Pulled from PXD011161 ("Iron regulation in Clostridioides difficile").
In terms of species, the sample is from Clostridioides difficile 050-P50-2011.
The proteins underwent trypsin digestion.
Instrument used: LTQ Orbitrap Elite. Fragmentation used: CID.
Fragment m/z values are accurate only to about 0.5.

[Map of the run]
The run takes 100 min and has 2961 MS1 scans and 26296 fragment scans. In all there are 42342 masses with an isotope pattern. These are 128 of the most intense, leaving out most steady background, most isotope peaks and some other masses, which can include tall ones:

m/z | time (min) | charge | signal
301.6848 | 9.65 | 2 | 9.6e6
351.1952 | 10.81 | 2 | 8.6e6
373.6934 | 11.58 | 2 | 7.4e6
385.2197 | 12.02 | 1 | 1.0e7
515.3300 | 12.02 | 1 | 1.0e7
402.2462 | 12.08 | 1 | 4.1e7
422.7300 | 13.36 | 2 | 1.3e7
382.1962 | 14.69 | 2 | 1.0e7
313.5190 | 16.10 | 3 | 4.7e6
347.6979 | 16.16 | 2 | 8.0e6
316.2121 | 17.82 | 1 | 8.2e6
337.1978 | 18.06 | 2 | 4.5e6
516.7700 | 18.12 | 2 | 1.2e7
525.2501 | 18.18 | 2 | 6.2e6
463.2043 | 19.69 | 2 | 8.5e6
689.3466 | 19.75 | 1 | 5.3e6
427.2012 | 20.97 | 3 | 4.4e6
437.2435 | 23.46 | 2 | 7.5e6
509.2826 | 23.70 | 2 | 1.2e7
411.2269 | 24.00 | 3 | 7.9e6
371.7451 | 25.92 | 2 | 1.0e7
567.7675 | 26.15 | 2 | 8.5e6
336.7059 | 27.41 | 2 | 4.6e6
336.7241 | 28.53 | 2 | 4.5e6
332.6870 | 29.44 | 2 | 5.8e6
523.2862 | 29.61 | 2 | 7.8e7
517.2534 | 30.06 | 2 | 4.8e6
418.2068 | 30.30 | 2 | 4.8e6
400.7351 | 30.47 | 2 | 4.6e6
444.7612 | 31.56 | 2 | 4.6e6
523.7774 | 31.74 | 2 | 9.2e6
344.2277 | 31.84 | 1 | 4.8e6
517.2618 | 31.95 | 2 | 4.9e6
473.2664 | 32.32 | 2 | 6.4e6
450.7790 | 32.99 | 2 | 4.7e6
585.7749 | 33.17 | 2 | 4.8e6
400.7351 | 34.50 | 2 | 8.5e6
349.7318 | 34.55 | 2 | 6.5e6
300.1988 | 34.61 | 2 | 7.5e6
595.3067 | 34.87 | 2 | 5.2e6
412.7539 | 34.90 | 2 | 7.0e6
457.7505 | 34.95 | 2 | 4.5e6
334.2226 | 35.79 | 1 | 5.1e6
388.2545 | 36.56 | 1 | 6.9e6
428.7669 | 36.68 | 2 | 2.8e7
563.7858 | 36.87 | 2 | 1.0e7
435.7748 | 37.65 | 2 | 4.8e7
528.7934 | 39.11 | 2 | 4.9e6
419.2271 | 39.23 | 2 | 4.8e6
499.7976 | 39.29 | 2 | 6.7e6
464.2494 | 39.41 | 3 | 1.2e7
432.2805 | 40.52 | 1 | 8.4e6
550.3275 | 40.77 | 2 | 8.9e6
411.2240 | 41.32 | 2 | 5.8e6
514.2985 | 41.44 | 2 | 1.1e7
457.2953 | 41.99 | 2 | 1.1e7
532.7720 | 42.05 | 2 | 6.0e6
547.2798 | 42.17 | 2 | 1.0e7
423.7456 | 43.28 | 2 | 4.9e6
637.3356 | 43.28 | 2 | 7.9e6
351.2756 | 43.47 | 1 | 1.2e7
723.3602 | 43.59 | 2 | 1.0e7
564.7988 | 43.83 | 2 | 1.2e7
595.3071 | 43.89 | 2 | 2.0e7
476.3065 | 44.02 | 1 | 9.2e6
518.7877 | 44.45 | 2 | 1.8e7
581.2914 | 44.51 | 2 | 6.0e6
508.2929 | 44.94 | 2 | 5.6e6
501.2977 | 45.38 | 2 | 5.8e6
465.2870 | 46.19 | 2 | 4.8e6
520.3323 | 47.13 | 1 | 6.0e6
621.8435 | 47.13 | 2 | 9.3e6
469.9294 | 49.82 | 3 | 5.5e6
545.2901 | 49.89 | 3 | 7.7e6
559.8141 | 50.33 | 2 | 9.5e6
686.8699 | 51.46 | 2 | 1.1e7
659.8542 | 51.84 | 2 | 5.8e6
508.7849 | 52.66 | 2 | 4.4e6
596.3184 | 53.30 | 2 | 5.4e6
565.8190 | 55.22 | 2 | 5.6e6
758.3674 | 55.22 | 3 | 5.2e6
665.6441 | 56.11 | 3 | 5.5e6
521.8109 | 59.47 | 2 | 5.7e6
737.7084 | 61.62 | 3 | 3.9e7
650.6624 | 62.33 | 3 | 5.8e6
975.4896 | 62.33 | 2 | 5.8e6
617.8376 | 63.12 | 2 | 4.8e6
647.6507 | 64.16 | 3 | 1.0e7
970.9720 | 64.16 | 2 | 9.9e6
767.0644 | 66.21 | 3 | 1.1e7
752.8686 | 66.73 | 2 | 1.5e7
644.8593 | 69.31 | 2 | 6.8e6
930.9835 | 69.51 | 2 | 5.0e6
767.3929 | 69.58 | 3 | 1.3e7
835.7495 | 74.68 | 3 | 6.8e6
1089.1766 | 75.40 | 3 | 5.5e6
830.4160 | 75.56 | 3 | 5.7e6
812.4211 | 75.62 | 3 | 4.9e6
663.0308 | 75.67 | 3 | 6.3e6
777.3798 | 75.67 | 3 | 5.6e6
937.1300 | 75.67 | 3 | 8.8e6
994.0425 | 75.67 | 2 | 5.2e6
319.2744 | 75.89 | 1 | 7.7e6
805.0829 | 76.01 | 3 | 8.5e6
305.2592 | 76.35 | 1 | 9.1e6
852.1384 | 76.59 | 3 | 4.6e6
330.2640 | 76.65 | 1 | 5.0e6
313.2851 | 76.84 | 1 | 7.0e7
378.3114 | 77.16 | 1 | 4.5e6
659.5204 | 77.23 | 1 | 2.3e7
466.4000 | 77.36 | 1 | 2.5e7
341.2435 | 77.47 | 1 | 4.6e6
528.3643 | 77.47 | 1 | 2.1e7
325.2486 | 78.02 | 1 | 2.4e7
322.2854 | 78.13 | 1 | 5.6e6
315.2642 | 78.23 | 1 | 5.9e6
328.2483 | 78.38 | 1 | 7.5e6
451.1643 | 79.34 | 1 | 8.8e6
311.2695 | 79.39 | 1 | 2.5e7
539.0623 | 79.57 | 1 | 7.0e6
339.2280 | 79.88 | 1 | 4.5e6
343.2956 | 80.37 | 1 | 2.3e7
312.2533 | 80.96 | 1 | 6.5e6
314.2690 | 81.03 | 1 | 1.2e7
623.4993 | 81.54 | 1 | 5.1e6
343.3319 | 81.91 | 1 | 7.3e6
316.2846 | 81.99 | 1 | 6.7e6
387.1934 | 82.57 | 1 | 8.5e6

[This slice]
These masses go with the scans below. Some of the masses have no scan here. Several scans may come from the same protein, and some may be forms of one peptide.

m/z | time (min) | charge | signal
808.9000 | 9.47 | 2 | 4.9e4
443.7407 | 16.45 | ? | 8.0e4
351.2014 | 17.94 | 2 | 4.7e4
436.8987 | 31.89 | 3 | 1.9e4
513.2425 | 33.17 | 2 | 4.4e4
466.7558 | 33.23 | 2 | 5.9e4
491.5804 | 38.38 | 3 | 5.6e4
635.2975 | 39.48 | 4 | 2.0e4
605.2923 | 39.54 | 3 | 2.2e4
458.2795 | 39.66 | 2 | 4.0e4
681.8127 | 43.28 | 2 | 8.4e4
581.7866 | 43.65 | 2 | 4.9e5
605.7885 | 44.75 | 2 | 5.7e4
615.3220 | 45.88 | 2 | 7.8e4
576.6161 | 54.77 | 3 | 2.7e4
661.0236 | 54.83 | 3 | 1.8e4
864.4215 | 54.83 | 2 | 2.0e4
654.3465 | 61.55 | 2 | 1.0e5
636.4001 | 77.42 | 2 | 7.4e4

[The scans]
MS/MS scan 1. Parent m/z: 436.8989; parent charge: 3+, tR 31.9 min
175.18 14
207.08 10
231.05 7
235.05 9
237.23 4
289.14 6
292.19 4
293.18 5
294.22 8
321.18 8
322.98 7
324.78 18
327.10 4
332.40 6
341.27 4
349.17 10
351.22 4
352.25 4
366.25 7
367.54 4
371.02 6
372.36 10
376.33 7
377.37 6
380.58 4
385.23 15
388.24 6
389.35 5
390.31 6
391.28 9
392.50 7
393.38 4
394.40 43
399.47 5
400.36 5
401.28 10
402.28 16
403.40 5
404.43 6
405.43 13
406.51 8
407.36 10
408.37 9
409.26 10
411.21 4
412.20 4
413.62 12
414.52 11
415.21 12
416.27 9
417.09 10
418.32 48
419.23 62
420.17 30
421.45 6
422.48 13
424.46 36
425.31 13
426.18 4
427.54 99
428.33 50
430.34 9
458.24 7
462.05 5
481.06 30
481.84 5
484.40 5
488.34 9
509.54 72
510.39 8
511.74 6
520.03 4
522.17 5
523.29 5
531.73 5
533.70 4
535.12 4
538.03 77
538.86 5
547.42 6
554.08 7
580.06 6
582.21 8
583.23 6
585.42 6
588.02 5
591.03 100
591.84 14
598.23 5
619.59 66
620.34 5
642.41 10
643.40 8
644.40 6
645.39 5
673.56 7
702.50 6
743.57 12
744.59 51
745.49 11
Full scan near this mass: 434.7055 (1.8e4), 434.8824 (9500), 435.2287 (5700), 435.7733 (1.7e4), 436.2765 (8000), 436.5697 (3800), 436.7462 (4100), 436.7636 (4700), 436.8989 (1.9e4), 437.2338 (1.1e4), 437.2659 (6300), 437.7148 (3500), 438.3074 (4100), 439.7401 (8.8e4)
Assignments: b3 (292.19), b4 (349.17), y10 3+ (394.40), b8 2+ (417.09), y7 2+ (424.46), y8 2+ or b9 2+ (481.06), y9 2+ (509.54), y10 2+ (591.03), y11 2+ (619.59)
Hits: {"AGYGIIKEESNK": "about even, 50%"}
Protein: Copper-exporting P-type ATPase (KRQ00_000263, A0A9P3YMP9), if the peptide is right

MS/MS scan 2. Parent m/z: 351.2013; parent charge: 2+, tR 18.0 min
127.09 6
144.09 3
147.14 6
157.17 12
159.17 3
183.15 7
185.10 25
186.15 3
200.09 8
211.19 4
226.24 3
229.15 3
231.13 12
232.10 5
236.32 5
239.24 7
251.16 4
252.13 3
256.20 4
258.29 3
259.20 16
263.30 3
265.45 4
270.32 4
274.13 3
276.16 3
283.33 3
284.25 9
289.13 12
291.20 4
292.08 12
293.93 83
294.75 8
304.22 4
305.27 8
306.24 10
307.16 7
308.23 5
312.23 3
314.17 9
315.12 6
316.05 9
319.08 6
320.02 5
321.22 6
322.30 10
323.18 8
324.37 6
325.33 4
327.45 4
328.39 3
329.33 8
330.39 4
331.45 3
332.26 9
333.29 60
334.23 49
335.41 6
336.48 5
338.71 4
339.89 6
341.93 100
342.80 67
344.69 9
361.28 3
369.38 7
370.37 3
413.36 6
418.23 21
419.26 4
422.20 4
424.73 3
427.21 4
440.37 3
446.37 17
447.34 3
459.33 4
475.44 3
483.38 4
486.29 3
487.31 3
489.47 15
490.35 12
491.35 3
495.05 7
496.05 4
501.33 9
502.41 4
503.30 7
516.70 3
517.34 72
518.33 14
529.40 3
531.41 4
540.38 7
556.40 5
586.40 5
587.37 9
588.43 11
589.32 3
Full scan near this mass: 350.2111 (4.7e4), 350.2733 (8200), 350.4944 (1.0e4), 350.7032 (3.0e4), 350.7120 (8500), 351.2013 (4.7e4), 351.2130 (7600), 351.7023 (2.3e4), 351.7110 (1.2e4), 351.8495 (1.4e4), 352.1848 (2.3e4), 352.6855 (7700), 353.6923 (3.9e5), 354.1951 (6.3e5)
Assignments: a2 or y1-H2O (157.17), b2 (185.10), a3 (256.20), y5 2+ (259.20), b3 (284.25), y3 (289.13), precursor-H2O 2+ (341.93), b4 (413.36), y4 (418.23), y4 isotope (419.26), y5 (517.34), y5 isotope (518.33), y6 (588.43), y6 isotope (589.32)
Hits: {"LAVEGGR": "about even, 55%"}
Protein: Thiazole synthase (thiG, Q186R1), if the peptide is right

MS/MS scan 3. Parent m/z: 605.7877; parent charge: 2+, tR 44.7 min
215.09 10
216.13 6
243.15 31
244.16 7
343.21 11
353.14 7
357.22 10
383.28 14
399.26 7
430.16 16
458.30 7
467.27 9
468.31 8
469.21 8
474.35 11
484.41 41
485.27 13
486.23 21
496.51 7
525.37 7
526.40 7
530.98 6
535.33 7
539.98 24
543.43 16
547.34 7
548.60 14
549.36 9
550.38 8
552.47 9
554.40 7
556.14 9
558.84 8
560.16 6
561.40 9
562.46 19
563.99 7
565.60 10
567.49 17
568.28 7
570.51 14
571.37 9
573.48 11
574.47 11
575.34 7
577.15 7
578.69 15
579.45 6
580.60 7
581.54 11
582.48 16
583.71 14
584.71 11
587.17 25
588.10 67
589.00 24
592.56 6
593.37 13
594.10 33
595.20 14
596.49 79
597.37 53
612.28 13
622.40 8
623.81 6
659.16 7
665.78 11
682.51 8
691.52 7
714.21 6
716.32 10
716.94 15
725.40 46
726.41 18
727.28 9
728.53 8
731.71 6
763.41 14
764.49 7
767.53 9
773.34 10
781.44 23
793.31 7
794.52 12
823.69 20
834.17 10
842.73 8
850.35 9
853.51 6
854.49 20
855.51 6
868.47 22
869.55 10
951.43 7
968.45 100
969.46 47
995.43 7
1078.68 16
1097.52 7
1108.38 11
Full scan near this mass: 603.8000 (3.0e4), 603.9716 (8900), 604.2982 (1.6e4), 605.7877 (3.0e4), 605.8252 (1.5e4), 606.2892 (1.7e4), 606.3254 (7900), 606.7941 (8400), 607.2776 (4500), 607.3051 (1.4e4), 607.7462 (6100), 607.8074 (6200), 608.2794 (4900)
Assignments: none made
Hits: unidentified

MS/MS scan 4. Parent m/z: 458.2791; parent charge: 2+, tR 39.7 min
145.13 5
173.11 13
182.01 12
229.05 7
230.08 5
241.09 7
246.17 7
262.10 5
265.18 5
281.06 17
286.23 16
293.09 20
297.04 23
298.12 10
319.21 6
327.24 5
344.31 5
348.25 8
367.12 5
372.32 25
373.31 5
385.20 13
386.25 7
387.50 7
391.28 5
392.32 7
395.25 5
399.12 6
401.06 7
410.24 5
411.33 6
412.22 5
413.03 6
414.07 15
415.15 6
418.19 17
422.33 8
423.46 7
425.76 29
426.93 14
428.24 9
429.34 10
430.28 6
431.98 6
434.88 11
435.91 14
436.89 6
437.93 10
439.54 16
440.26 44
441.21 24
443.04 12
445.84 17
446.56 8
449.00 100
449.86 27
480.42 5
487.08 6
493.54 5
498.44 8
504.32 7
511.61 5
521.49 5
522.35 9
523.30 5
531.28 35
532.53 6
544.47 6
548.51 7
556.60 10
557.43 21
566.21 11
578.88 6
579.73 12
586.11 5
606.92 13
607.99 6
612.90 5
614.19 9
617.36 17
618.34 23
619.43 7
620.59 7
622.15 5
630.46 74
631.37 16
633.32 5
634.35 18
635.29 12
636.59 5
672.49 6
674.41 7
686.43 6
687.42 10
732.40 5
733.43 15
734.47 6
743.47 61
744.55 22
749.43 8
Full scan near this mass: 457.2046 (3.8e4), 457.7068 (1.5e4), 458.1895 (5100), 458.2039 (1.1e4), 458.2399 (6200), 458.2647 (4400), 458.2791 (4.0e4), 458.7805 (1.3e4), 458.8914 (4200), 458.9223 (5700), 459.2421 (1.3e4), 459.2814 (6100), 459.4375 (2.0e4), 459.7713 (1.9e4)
Assignments: a2 (145.13), b2 (173.11), b3 (286.23), y3 (319.21), y7 2+ (372.32), b4 (385.20), y4 (418.19), precursor-H2O 2+ (449.00), b5 (498.44), y5 (531.28), y6 (630.46), y6 isotope (631.37), y7 (743.47), y7 isotope (744.55)
Hits: {"TAIVLVDGK": "almost certain, 98%"}
Protein: Copper-exporting P-type ATPase (KRQ00_000263, A0A9P3YMP9)

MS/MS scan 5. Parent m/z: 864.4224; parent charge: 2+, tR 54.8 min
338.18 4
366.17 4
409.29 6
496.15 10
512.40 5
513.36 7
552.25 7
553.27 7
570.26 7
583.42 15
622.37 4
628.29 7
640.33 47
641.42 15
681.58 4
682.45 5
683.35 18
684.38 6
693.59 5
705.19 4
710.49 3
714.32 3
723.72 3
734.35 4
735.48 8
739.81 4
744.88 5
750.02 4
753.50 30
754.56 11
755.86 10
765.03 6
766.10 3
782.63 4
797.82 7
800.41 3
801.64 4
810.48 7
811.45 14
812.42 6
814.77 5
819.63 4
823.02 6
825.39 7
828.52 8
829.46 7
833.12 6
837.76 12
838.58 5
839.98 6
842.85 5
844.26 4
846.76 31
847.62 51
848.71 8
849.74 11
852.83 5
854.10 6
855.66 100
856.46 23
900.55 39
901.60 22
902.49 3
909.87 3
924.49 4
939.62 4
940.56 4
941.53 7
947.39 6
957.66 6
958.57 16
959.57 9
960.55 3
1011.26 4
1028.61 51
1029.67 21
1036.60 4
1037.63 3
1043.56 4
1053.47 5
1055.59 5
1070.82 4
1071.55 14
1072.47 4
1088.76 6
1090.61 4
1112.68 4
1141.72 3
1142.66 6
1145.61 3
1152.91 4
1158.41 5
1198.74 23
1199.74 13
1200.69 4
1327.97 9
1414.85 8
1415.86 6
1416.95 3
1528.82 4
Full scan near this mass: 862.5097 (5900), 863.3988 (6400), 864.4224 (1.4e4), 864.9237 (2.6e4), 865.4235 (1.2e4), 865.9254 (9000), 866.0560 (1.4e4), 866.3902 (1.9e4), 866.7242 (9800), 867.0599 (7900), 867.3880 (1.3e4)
Assignments: y2 (338.18), y3 (409.29), y4 (496.15), b5-H2O (512.40), b5-NH3 (513.36), b6-NH3 (570.26), y5 (583.42), y6-H2O (622.37), y6 (640.33), y6 isotope (641.42), b7-H2O (682.45), b7-NH3 (683.35), b7-NH3 isotope (684.38), y7-H2O (735.48), y7 (753.50), y7 isotope (754.56), y14-H2O 2+ (755.86), b8-H2O (810.48), b8-NH3 (811.45), b8-NH3 isotope (812.42), b8 (828.52), precursor-H2O 2+ (855.66), y8 (900.55), y8 isotope (901.60), b9-NH3 (958.57), b9-NH3 isotope (959.57), y9 (1028.61), y9 isotope (1029.67), b10-NH3 (1071.55), b10-NH3 isotope (1072.47), b10 (1088.76), y10 (1141.72), b11 (1145.61), y11 (1198.74), y11 isotope (1199.74), y13 (1414.85), y13 isotope (1415.86), y14 (1528.82)
Hits: {"QANSEGIQFLGSSAYR": "almost certain, 99%"}
Protein: D-alanyl-D-alanine carboxypeptidase (BN1095_1300056, A0A031WG96)

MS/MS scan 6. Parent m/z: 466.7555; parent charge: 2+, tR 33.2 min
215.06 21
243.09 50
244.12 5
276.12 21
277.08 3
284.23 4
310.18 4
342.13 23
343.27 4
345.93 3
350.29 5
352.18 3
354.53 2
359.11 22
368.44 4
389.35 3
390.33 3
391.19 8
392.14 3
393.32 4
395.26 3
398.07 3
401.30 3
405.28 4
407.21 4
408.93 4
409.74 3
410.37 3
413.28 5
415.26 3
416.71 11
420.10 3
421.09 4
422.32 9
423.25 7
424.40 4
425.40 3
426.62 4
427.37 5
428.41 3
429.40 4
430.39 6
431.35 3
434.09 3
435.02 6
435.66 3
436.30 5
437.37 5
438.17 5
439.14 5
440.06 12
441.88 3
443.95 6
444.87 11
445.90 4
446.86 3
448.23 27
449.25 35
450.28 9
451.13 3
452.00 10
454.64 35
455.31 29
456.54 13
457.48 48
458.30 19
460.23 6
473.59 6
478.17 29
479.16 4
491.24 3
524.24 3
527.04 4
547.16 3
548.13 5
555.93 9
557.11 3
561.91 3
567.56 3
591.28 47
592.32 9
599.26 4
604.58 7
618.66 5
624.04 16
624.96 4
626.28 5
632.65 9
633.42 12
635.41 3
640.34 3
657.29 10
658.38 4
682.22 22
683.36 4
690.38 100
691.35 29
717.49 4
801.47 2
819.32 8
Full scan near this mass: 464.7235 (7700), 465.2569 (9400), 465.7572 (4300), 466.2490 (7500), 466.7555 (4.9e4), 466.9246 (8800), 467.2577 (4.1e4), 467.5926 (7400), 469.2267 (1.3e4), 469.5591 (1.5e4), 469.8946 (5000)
Assignments: a2 (215.06), b2 (243.09), y2 (276.12), b3 (342.13), y3 (391.19), y3 isotope (392.14), b4 (455.31), precursor-H2O 2+ (457.48), y4 (478.17), y4 isotope (479.16), b5-H2O (524.24), y5 (591.28), y5 isotope (592.32), b6 (657.29), b6 isotope (658.38), y6 (690.38), y6 isotope (691.35)
Hits: {"IEVISDTR": "almost certain, 99%"}
Protein: Thiazole synthase (thiG, Q186R1)

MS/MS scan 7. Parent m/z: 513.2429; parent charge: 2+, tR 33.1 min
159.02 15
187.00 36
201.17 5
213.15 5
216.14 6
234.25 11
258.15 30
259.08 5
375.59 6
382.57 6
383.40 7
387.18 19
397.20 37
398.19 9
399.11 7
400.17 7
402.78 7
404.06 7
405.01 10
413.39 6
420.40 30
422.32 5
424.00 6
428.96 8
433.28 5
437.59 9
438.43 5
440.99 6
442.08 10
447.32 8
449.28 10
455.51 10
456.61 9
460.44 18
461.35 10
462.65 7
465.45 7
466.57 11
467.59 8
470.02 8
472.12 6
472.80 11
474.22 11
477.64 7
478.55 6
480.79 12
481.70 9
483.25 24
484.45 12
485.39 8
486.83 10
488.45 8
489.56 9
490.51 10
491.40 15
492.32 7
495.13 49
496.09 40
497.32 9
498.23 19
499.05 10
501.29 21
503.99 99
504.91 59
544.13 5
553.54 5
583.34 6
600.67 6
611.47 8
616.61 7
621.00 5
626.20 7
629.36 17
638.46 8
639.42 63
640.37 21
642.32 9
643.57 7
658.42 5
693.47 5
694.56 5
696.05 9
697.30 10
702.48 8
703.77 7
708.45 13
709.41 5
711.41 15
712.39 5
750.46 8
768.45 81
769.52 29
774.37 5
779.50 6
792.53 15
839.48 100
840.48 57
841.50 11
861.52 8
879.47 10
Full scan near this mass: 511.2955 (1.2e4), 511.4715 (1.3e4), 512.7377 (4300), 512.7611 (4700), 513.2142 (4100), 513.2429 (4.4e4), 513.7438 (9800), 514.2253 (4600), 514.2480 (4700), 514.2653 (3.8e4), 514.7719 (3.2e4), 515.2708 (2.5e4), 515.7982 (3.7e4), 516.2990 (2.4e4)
Assignments: b2 (187.00), y2 (234.25), b3 (258.15), b4 (387.18), y3 (397.20), y3 isotope (398.19), y7 2+ (420.40), b5-H2O (498.23), precursor-H2O 2+ (503.99), b6 (629.36), y5 (639.42), y5 isotope (640.37), y6-H2O (750.46), y6 (768.45), y6 isotope (769.52), b7-H2O (774.37), b7 (792.53), y7 (839.48), y7 isotope (840.48), b8-H2O (861.52), b8 (879.47)
Hits: {"DAAEEIYSK": "almost certain, 99%"}
Protein: D-alanyl-D-alanine carboxypeptidase (BN1095_1300056, A0A031WG96)

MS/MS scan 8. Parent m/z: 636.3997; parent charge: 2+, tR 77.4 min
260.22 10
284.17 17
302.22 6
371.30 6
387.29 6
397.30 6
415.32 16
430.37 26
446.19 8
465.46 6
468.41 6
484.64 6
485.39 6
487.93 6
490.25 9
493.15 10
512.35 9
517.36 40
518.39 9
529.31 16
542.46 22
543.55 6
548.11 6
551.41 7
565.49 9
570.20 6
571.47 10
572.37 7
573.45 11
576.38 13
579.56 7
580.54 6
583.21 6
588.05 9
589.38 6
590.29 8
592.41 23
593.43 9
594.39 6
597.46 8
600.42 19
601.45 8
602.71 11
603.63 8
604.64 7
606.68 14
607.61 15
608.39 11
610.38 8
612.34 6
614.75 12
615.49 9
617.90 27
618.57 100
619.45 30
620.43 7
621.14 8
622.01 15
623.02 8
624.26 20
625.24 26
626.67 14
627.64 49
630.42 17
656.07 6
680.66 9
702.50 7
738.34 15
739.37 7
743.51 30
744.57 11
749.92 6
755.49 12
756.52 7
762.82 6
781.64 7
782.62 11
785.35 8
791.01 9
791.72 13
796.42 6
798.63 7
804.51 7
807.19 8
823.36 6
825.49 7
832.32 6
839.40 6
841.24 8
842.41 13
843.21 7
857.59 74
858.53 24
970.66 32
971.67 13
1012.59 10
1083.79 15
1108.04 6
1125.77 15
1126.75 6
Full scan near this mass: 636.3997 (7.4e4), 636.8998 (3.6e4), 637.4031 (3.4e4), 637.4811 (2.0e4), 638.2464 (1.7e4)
Assignments: y2 (260.22), b3-H2O (284.17), b3 (302.22), a4 (387.29), b4-H2O (397.30), b4 (415.32), y4 (430.37), b5-NH3 (512.35), y5 (517.36), y5 isotope (518.39), b5 (529.31), y10 2+ (542.46), y6-H2O (612.34), precursor-H2O 2+ (627.64), y6 (630.42), y7 (743.51), y7 isotope (744.57), b7 (755.49), b7 isotope (756.52), b8-NH3 (825.49), b8 (842.41), y8 (857.59), y8 isotope (858.53), y9 (970.66), y9 isotope (971.67), b10 (1012.59), y10 (1083.79), b11 (1125.77), b11 isotope (1126.75)
Hits: {"STLLNIISGLIK": "almost certain, 99%"}
Protein: ABC-type transport system, sugar-family ATP-binding protein (CD630_08740, Q18A68)

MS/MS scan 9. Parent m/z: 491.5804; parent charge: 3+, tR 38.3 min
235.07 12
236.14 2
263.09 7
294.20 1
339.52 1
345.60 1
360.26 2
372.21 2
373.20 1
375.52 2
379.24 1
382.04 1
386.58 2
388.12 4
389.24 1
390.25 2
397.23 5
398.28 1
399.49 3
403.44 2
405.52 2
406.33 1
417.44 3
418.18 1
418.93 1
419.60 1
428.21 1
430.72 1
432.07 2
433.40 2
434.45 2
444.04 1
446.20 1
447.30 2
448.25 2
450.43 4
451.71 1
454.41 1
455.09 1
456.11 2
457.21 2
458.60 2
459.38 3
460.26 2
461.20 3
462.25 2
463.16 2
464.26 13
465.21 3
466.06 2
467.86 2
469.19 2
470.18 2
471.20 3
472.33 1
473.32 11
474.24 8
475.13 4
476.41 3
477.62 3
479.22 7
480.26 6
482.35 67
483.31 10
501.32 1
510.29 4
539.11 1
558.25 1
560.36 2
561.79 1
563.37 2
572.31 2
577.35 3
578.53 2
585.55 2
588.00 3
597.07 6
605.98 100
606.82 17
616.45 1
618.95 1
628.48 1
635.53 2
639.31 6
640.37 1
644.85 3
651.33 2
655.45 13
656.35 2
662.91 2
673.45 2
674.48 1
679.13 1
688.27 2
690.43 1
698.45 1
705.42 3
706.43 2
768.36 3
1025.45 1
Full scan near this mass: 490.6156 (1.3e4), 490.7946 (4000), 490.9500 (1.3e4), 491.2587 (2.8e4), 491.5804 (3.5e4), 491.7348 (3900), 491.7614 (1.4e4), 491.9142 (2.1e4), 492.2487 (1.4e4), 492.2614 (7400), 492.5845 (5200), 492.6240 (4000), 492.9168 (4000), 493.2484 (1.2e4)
Compared with scan 7, the neutral mass is about 447.25 Da heavier. The peaks in common include that scan's y3, y5 and y6. Shifted by that mass: scan 7's b3 to 705.42 (b7 here).
Assignments: a2 (235.07), b2 (263.09), y3 (397.23), y3 isotope (398.28), b9-H2O 2+ (473.32), b9 2+ (482.35), y4 (510.29), y10 2+ (577.35), y11 2+ (605.98), y5 (639.31), y5 isotope (640.37), y12 2+ (655.45), b7 (705.42), y6 (768.36)
Hits: {"YVGKDAAEEIYSK": "almost certain, 99%"}
Protein: D-alanyl-D-alanine carboxypeptidase (BN1095_1300056, A0A031WG96)

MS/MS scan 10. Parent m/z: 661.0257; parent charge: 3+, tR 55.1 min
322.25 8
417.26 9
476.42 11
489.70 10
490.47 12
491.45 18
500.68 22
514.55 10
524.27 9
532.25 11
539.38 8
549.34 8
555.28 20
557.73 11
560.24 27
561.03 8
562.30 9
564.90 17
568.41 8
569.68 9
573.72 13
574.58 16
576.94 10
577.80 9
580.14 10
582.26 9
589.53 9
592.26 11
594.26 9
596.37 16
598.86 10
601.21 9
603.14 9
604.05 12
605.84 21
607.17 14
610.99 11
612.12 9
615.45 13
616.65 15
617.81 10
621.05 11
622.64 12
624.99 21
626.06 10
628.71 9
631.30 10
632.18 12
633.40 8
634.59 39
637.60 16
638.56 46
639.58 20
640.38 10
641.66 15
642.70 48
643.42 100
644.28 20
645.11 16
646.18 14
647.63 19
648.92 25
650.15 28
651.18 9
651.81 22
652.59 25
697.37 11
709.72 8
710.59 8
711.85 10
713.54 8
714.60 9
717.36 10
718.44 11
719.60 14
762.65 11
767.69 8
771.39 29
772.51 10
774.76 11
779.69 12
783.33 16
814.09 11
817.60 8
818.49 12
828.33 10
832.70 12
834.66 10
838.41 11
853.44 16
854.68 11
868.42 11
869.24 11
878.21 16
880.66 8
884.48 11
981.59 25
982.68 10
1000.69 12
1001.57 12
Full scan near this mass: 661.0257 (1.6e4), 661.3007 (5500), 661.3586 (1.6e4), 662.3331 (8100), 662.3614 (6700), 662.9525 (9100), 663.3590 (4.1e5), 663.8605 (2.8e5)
Assignments: y10 2+ (491.45), b11 2+ (549.34), y11 2+ (564.90), b13 2+ (634.59), y6 (643.42), y6 isotope (644.28), y13 2+ (650.15), b15 2+ (718.44), y8 (771.39), y8 isotope (772.51), b9 (853.44), y18 2+ (878.21), y9 (884.48), y10 (981.59), y10 isotope (982.68)
Hits: {"LIEANAAAVM[Oxidation]PLGAPIGSNR": "highly likely, 90%"}
Protein: Thiazole synthase (thiG, Q186R1)

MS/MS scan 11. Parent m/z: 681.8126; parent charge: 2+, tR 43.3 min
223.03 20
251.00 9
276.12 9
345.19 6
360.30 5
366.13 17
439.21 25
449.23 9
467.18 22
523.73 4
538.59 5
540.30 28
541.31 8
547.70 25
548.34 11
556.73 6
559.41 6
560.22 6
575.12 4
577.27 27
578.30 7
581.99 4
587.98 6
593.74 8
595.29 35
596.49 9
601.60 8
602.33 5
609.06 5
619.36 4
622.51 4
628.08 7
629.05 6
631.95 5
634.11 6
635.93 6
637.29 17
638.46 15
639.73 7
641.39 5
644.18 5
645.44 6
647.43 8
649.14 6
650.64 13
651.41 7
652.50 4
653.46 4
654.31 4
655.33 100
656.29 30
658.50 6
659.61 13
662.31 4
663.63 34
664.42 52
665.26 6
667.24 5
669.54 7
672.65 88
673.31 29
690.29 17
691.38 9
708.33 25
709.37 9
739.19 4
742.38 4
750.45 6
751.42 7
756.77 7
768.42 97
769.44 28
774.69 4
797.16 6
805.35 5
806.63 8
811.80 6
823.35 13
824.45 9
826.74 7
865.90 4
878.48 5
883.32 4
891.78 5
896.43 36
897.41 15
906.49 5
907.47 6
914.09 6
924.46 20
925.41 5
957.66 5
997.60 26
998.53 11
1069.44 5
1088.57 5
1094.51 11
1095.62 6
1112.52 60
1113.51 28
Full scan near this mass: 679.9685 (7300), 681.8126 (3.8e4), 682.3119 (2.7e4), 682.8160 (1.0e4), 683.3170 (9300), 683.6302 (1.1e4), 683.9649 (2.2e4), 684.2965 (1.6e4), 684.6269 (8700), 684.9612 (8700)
Assignments: a2 (223.03), b2 (251.00), y2 (276.12), b3 (366.13), y3 (439.21), b4 (467.18), y4 (540.30), y4 isotope (541.31), b5-H2O (577.27), b5 (595.29), y5-H2O (637.29), y5 (655.33), y5 isotope (656.29), precursor-H2O 2+ (672.65), b6-H2O (690.29), b6-H2O isotope (691.38), b6 (708.33), b6 isotope (709.37), y6-H2O (750.45), y6-NH3 (751.42), y6 (768.42), y6 isotope (769.44), b7-H2O (805.35), b7 (823.35), y7-H2O (878.48), y7 (896.43), y7 isotope (897.41), b8-H2O (906.49), b8-NH3 (907.47), b8 (924.46), b8 isotope (925.41), y8 (997.60), y8 isotope (998.53), b9-H2O (1069.44), y9-H2O (1094.51), y9-H2O isotope (1095.62), y9 (1112.52), y9 isotope (1113.51)
Hits: {"SYDTQLDTYTR": "almost certain, 99%"}
Protein: D-alanyl-D-alanine carboxypeptidase (BN1095_1300056, A0A031WG96)

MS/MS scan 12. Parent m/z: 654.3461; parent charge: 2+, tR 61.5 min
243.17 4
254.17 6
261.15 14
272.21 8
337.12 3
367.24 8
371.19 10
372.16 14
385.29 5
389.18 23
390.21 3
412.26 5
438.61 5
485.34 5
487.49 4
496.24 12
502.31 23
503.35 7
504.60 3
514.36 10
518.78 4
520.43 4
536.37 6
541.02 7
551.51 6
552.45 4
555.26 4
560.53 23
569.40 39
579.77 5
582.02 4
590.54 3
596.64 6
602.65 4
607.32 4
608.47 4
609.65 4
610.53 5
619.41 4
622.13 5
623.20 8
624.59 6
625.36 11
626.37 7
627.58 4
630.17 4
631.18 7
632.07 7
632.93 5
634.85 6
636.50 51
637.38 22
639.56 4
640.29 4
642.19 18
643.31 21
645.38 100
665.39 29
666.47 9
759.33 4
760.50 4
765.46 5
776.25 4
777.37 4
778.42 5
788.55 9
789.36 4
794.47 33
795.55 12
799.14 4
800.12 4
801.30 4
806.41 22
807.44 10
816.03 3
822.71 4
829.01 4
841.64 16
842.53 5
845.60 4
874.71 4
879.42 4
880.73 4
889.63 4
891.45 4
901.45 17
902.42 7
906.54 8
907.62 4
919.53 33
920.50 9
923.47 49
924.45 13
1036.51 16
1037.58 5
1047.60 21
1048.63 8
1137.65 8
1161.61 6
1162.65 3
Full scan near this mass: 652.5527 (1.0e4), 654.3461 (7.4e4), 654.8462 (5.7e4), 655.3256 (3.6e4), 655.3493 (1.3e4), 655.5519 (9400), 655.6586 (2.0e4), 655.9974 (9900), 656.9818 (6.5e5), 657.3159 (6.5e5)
Assignments: y2-H2O (243.17), b3-H2O (254.17), y2 (261.15), b3 (272.21), b4-H2O (367.24), y3-H2O (371.19), y3-NH3 (372.16), b4 (385.29), y3 (389.18), y3 isotope (390.21), y4-NH3 (485.34), b5-H2O (496.24), y4 (502.31), y4 isotope (503.35), b5 (514.36), y9-H2O 2+ (560.53), y9 2+ (569.40), b6-H2O (625.36), b6 (643.31), precursor-H2O 2+ (645.38), y5 (665.39), y5 isotope (666.47), y6-NH3 (777.37), a7 (778.42), y6 (794.47), y6 isotope (795.55), b7 (806.41), b7 isotope (807.44), b8-H2O (901.45), b8-H2O isotope (902.42), b8 (919.53), b8 isotope (920.50), y7 (923.47), y7 isotope (924.45), y8 (1036.51), y8 isotope (1037.58), b9 (1047.60), b9 isotope (1048.63), y9 (1137.65), b10 (1161.61), b10 isotope (1162.65)
Hits: {"GLTLEEYLQNK": "almost certain, 99%"}
Protein: D-alanyl-D-alanine carboxypeptidase (BN1095_1300056, A0A031WG96)

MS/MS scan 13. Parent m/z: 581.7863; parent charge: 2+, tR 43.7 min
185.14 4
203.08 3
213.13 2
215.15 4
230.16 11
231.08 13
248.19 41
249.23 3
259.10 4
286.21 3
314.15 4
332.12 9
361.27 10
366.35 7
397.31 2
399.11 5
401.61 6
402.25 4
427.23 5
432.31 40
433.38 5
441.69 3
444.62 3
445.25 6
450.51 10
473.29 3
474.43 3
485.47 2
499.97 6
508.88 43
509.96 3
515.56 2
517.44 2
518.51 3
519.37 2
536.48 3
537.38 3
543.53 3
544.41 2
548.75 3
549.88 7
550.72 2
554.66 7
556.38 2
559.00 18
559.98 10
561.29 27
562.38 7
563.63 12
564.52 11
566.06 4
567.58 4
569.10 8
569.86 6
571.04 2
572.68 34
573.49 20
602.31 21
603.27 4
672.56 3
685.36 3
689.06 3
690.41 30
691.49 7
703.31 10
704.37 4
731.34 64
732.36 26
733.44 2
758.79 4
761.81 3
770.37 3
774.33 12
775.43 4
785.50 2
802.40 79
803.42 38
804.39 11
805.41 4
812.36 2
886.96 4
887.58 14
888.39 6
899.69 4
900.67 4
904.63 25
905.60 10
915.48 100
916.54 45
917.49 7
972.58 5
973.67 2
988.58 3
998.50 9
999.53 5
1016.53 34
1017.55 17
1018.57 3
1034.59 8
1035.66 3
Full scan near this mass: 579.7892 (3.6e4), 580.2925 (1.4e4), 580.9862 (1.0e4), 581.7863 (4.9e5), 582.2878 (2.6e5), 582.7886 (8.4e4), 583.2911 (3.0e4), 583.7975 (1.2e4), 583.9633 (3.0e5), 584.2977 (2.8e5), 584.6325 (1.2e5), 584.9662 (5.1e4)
Assignments: y3 or b4 (361.27), b5 (432.31), b5 isotope (433.38), precursor-H2O 2+ (572.68), y6 (731.34), y6 isotope (732.36), a8 (774.33), y7 (802.40), y7 isotope (803.42), b10 (988.58)
Hits: {"GSSEAKELEGR": "highly likely, 90%"}
Protein: Phage tail protein (ProphageCTn5LIBA2945_00013, A0A2R8FGG1)

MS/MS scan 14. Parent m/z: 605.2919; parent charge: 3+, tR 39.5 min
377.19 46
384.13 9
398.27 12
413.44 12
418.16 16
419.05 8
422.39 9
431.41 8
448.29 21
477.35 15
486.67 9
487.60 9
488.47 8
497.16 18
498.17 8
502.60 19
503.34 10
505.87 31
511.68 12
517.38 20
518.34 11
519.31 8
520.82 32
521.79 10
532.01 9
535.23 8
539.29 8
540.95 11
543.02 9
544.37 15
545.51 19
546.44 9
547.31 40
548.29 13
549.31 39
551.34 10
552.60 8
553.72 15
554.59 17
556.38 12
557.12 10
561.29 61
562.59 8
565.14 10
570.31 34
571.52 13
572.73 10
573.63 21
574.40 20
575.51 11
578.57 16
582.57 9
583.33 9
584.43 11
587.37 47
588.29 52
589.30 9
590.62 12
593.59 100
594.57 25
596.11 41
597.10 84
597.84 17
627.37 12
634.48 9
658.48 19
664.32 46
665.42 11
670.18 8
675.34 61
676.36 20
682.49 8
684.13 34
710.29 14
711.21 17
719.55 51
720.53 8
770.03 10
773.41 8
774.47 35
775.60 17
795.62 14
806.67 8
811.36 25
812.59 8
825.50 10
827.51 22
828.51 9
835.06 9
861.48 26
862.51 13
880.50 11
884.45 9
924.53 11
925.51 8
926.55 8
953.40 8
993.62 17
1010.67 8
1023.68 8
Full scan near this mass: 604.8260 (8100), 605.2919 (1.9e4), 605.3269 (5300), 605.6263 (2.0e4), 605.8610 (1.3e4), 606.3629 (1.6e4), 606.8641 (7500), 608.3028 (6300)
Assignments: y3 (377.19), y8 2+ (431.41), y4 (448.29), b8 2+ (477.35), b9 2+ (520.82), b5 (547.31), b5 isotope (548.29), y5 (561.29), b10 2+ (570.31), b11 2+ (627.37), y11 2+ (634.48), y6 (675.34), y6 isotope (676.36), y12 2+ or b12 2+ (684.13), b6 (710.29), b13 2+ (719.55), y14 2+ or b14 2+ (770.03), y7 (774.47), y7 isotope (775.60), y8 (861.48), y8 isotope (862.51), b8 (953.40)
Hits: {"KM[Oxidation]DGVYDQSVNIATEK": "almost certain, 99%"}
Protein: Copper-exporting P-type ATPase (KRQ00_000263, A0A9P3YMP9)

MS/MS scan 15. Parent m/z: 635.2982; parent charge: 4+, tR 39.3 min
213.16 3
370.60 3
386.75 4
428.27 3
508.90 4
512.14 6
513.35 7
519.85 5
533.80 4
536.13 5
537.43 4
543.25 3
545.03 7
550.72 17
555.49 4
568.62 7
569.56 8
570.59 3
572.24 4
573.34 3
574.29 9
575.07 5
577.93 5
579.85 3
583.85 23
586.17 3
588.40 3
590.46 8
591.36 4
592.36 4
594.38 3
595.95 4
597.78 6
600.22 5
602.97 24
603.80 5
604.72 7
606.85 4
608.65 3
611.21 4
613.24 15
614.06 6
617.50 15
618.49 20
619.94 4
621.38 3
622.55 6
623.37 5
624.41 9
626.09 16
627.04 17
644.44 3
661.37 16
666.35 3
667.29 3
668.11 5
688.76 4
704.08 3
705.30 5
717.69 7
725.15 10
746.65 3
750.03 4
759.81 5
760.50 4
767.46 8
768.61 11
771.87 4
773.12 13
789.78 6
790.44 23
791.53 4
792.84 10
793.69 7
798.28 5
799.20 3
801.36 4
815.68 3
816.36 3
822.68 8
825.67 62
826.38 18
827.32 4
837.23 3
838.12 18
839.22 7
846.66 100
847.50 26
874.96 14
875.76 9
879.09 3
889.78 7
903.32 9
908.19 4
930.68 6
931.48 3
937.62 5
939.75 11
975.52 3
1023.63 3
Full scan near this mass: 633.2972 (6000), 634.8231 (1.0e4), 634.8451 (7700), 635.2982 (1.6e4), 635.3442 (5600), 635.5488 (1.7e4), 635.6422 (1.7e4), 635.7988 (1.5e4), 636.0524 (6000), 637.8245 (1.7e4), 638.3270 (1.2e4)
Assignments: b15 3+ (550.72), b16 3+ (583.85), y5 (590.46), y5 isotope (591.36), y17 3+ (624.41), y6 (661.37), y7 (790.44), y7 isotope (791.53), b15 2+ (825.67), b16 2+ (874.96), b17 2+ (939.75)
Hits: {"DKDPIVAAQHDSEQDVEANSQNK": "almost certain, 99%"}
Protein: D-alanyl-D-alanine carboxypeptidase (BN1095_1300056, A0A031WG96)

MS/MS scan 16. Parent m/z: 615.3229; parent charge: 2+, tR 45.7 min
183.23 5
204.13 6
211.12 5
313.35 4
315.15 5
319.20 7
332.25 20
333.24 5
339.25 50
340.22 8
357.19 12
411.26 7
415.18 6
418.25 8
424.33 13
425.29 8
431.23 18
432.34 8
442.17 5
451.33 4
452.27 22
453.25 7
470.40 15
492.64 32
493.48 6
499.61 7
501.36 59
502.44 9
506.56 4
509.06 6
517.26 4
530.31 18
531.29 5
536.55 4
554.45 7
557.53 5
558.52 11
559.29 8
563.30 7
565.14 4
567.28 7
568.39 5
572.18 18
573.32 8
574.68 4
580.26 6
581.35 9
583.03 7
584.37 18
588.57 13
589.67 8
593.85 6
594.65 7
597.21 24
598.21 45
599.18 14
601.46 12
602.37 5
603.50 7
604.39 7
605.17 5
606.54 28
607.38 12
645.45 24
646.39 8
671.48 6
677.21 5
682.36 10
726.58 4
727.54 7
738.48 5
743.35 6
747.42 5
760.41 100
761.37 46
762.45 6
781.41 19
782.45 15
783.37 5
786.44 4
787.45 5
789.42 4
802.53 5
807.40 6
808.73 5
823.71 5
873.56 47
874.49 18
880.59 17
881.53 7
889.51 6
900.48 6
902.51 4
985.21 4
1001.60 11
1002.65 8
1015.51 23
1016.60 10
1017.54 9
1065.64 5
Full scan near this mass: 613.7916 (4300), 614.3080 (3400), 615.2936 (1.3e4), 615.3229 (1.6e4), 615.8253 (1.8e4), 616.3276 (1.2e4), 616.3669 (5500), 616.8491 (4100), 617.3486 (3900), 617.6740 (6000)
Assignments: b2-H2O (211.12), y3 (332.25), b3-H2O (339.25), b3 (357.19), y4 (431.23), b4-H2O (452.27), b4 (470.40), y9 2+ (501.36), y5 (530.31), y5 isotope (531.29), b5-H2O (567.28), precursor-H2O 2+ (606.54), y6 (645.45), y6 isotope (646.39), b6-H2O (682.36), y7 (760.41), y7 isotope (761.37), b7-H2O (781.41), y8 (873.56), y8 isotope (874.49), b8-H2O (880.59), y9 (1001.60), y9 isotope (1002.65), b10-H2O (1065.64)
Hits: {"EVQIDDVVNAK": "almost certain, 99%"}
Protein: 30S ribosomal protein S1 (rpsA, A0AAX3H0Z6)

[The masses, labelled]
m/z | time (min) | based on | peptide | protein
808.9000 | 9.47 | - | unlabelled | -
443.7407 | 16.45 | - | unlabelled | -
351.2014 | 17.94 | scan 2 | LAVEGGR (uncertain) | thiG, if the peptide is right
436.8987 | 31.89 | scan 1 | AGYGIIKEESNK (only a guess) | Copper-exporting P-type ATPase (A0A9P3YMP9), if the peptide is right
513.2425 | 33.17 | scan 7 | DAAEEIYSK | D-alanyl-D-alanine carboxypeptidase (A0A031WG96)
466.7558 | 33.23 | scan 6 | IEVISDTR | thiG
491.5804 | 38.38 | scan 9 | YVGKDAAEEIYSK | D-alanyl-D-alanine carboxypeptidase (A0A031WG96)
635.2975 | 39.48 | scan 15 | DKDPIVAAQHDSEQDVEANSQNK | D-alanyl-D-alanine carboxypeptidase (A0A031WG96)
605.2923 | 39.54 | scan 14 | KM[Oxidation]DGVYDQSVNIATEK | Copper-exporting P-type ATPase (A0A9P3YMP9)
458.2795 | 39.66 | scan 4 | TAIVLVDGK | Copper-exporting P-type ATPase (A0A9P3YMP9)
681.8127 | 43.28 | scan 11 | SYDTQLDTYTR | D-alanyl-D-alanine carboxypeptidase (A0A031WG96)
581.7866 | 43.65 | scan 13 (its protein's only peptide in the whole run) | GSSEAKELEGR | Phage tail protein (A0A2R8FGG1) (rests on one peptide)
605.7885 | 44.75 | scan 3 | unlabelled | -
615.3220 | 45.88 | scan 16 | EVQIDDVVNAK | rpsA
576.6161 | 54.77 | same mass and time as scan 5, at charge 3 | QANSEGIQFLGSSAYR | D-alanyl-D-alanine carboxypeptidase (A0A031WG96)
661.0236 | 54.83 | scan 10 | LIEANAAAVM[Oxidation]PLGAPIGSNR | thiG
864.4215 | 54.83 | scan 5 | QANSEGIQFLGSSAYR | D-alanyl-D-alanine carboxypeptidase (A0A031WG96)
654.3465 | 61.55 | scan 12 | GLTLEEYLQNK | D-alanyl-D-alanine carboxypeptidase (A0A031WG96)
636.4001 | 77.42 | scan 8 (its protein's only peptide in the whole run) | STLLNIISGLIK | ABC-type transport system, sugar-family ATP-binding protein (Q18A68) (rests on one peptide)

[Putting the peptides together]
- Scans 4 and 14: 2 peptides of Copper-exporting P-type ATPase (KRQ00_000263, A0A9P3YMP9). These scans cover residues 30-45 and 320-328 of its 833 residues. Scan 1 may belong here too.
- Scans 5, 7, 9, 11, 12 and 15: 6 peptides of D-alanyl-D-alanine carboxypeptidase (BN1095_1300056, A0A031WG96). These scans cover residues 29-51, 110-136 and 215-238 of its 238 residues.
- Scans 6 and 10: 2 peptides of Thiazole synthase (thiG, Q186R1). These scans cover residues 97-104 and 141-160 of its 256 residues. Scan 2 may belong here too.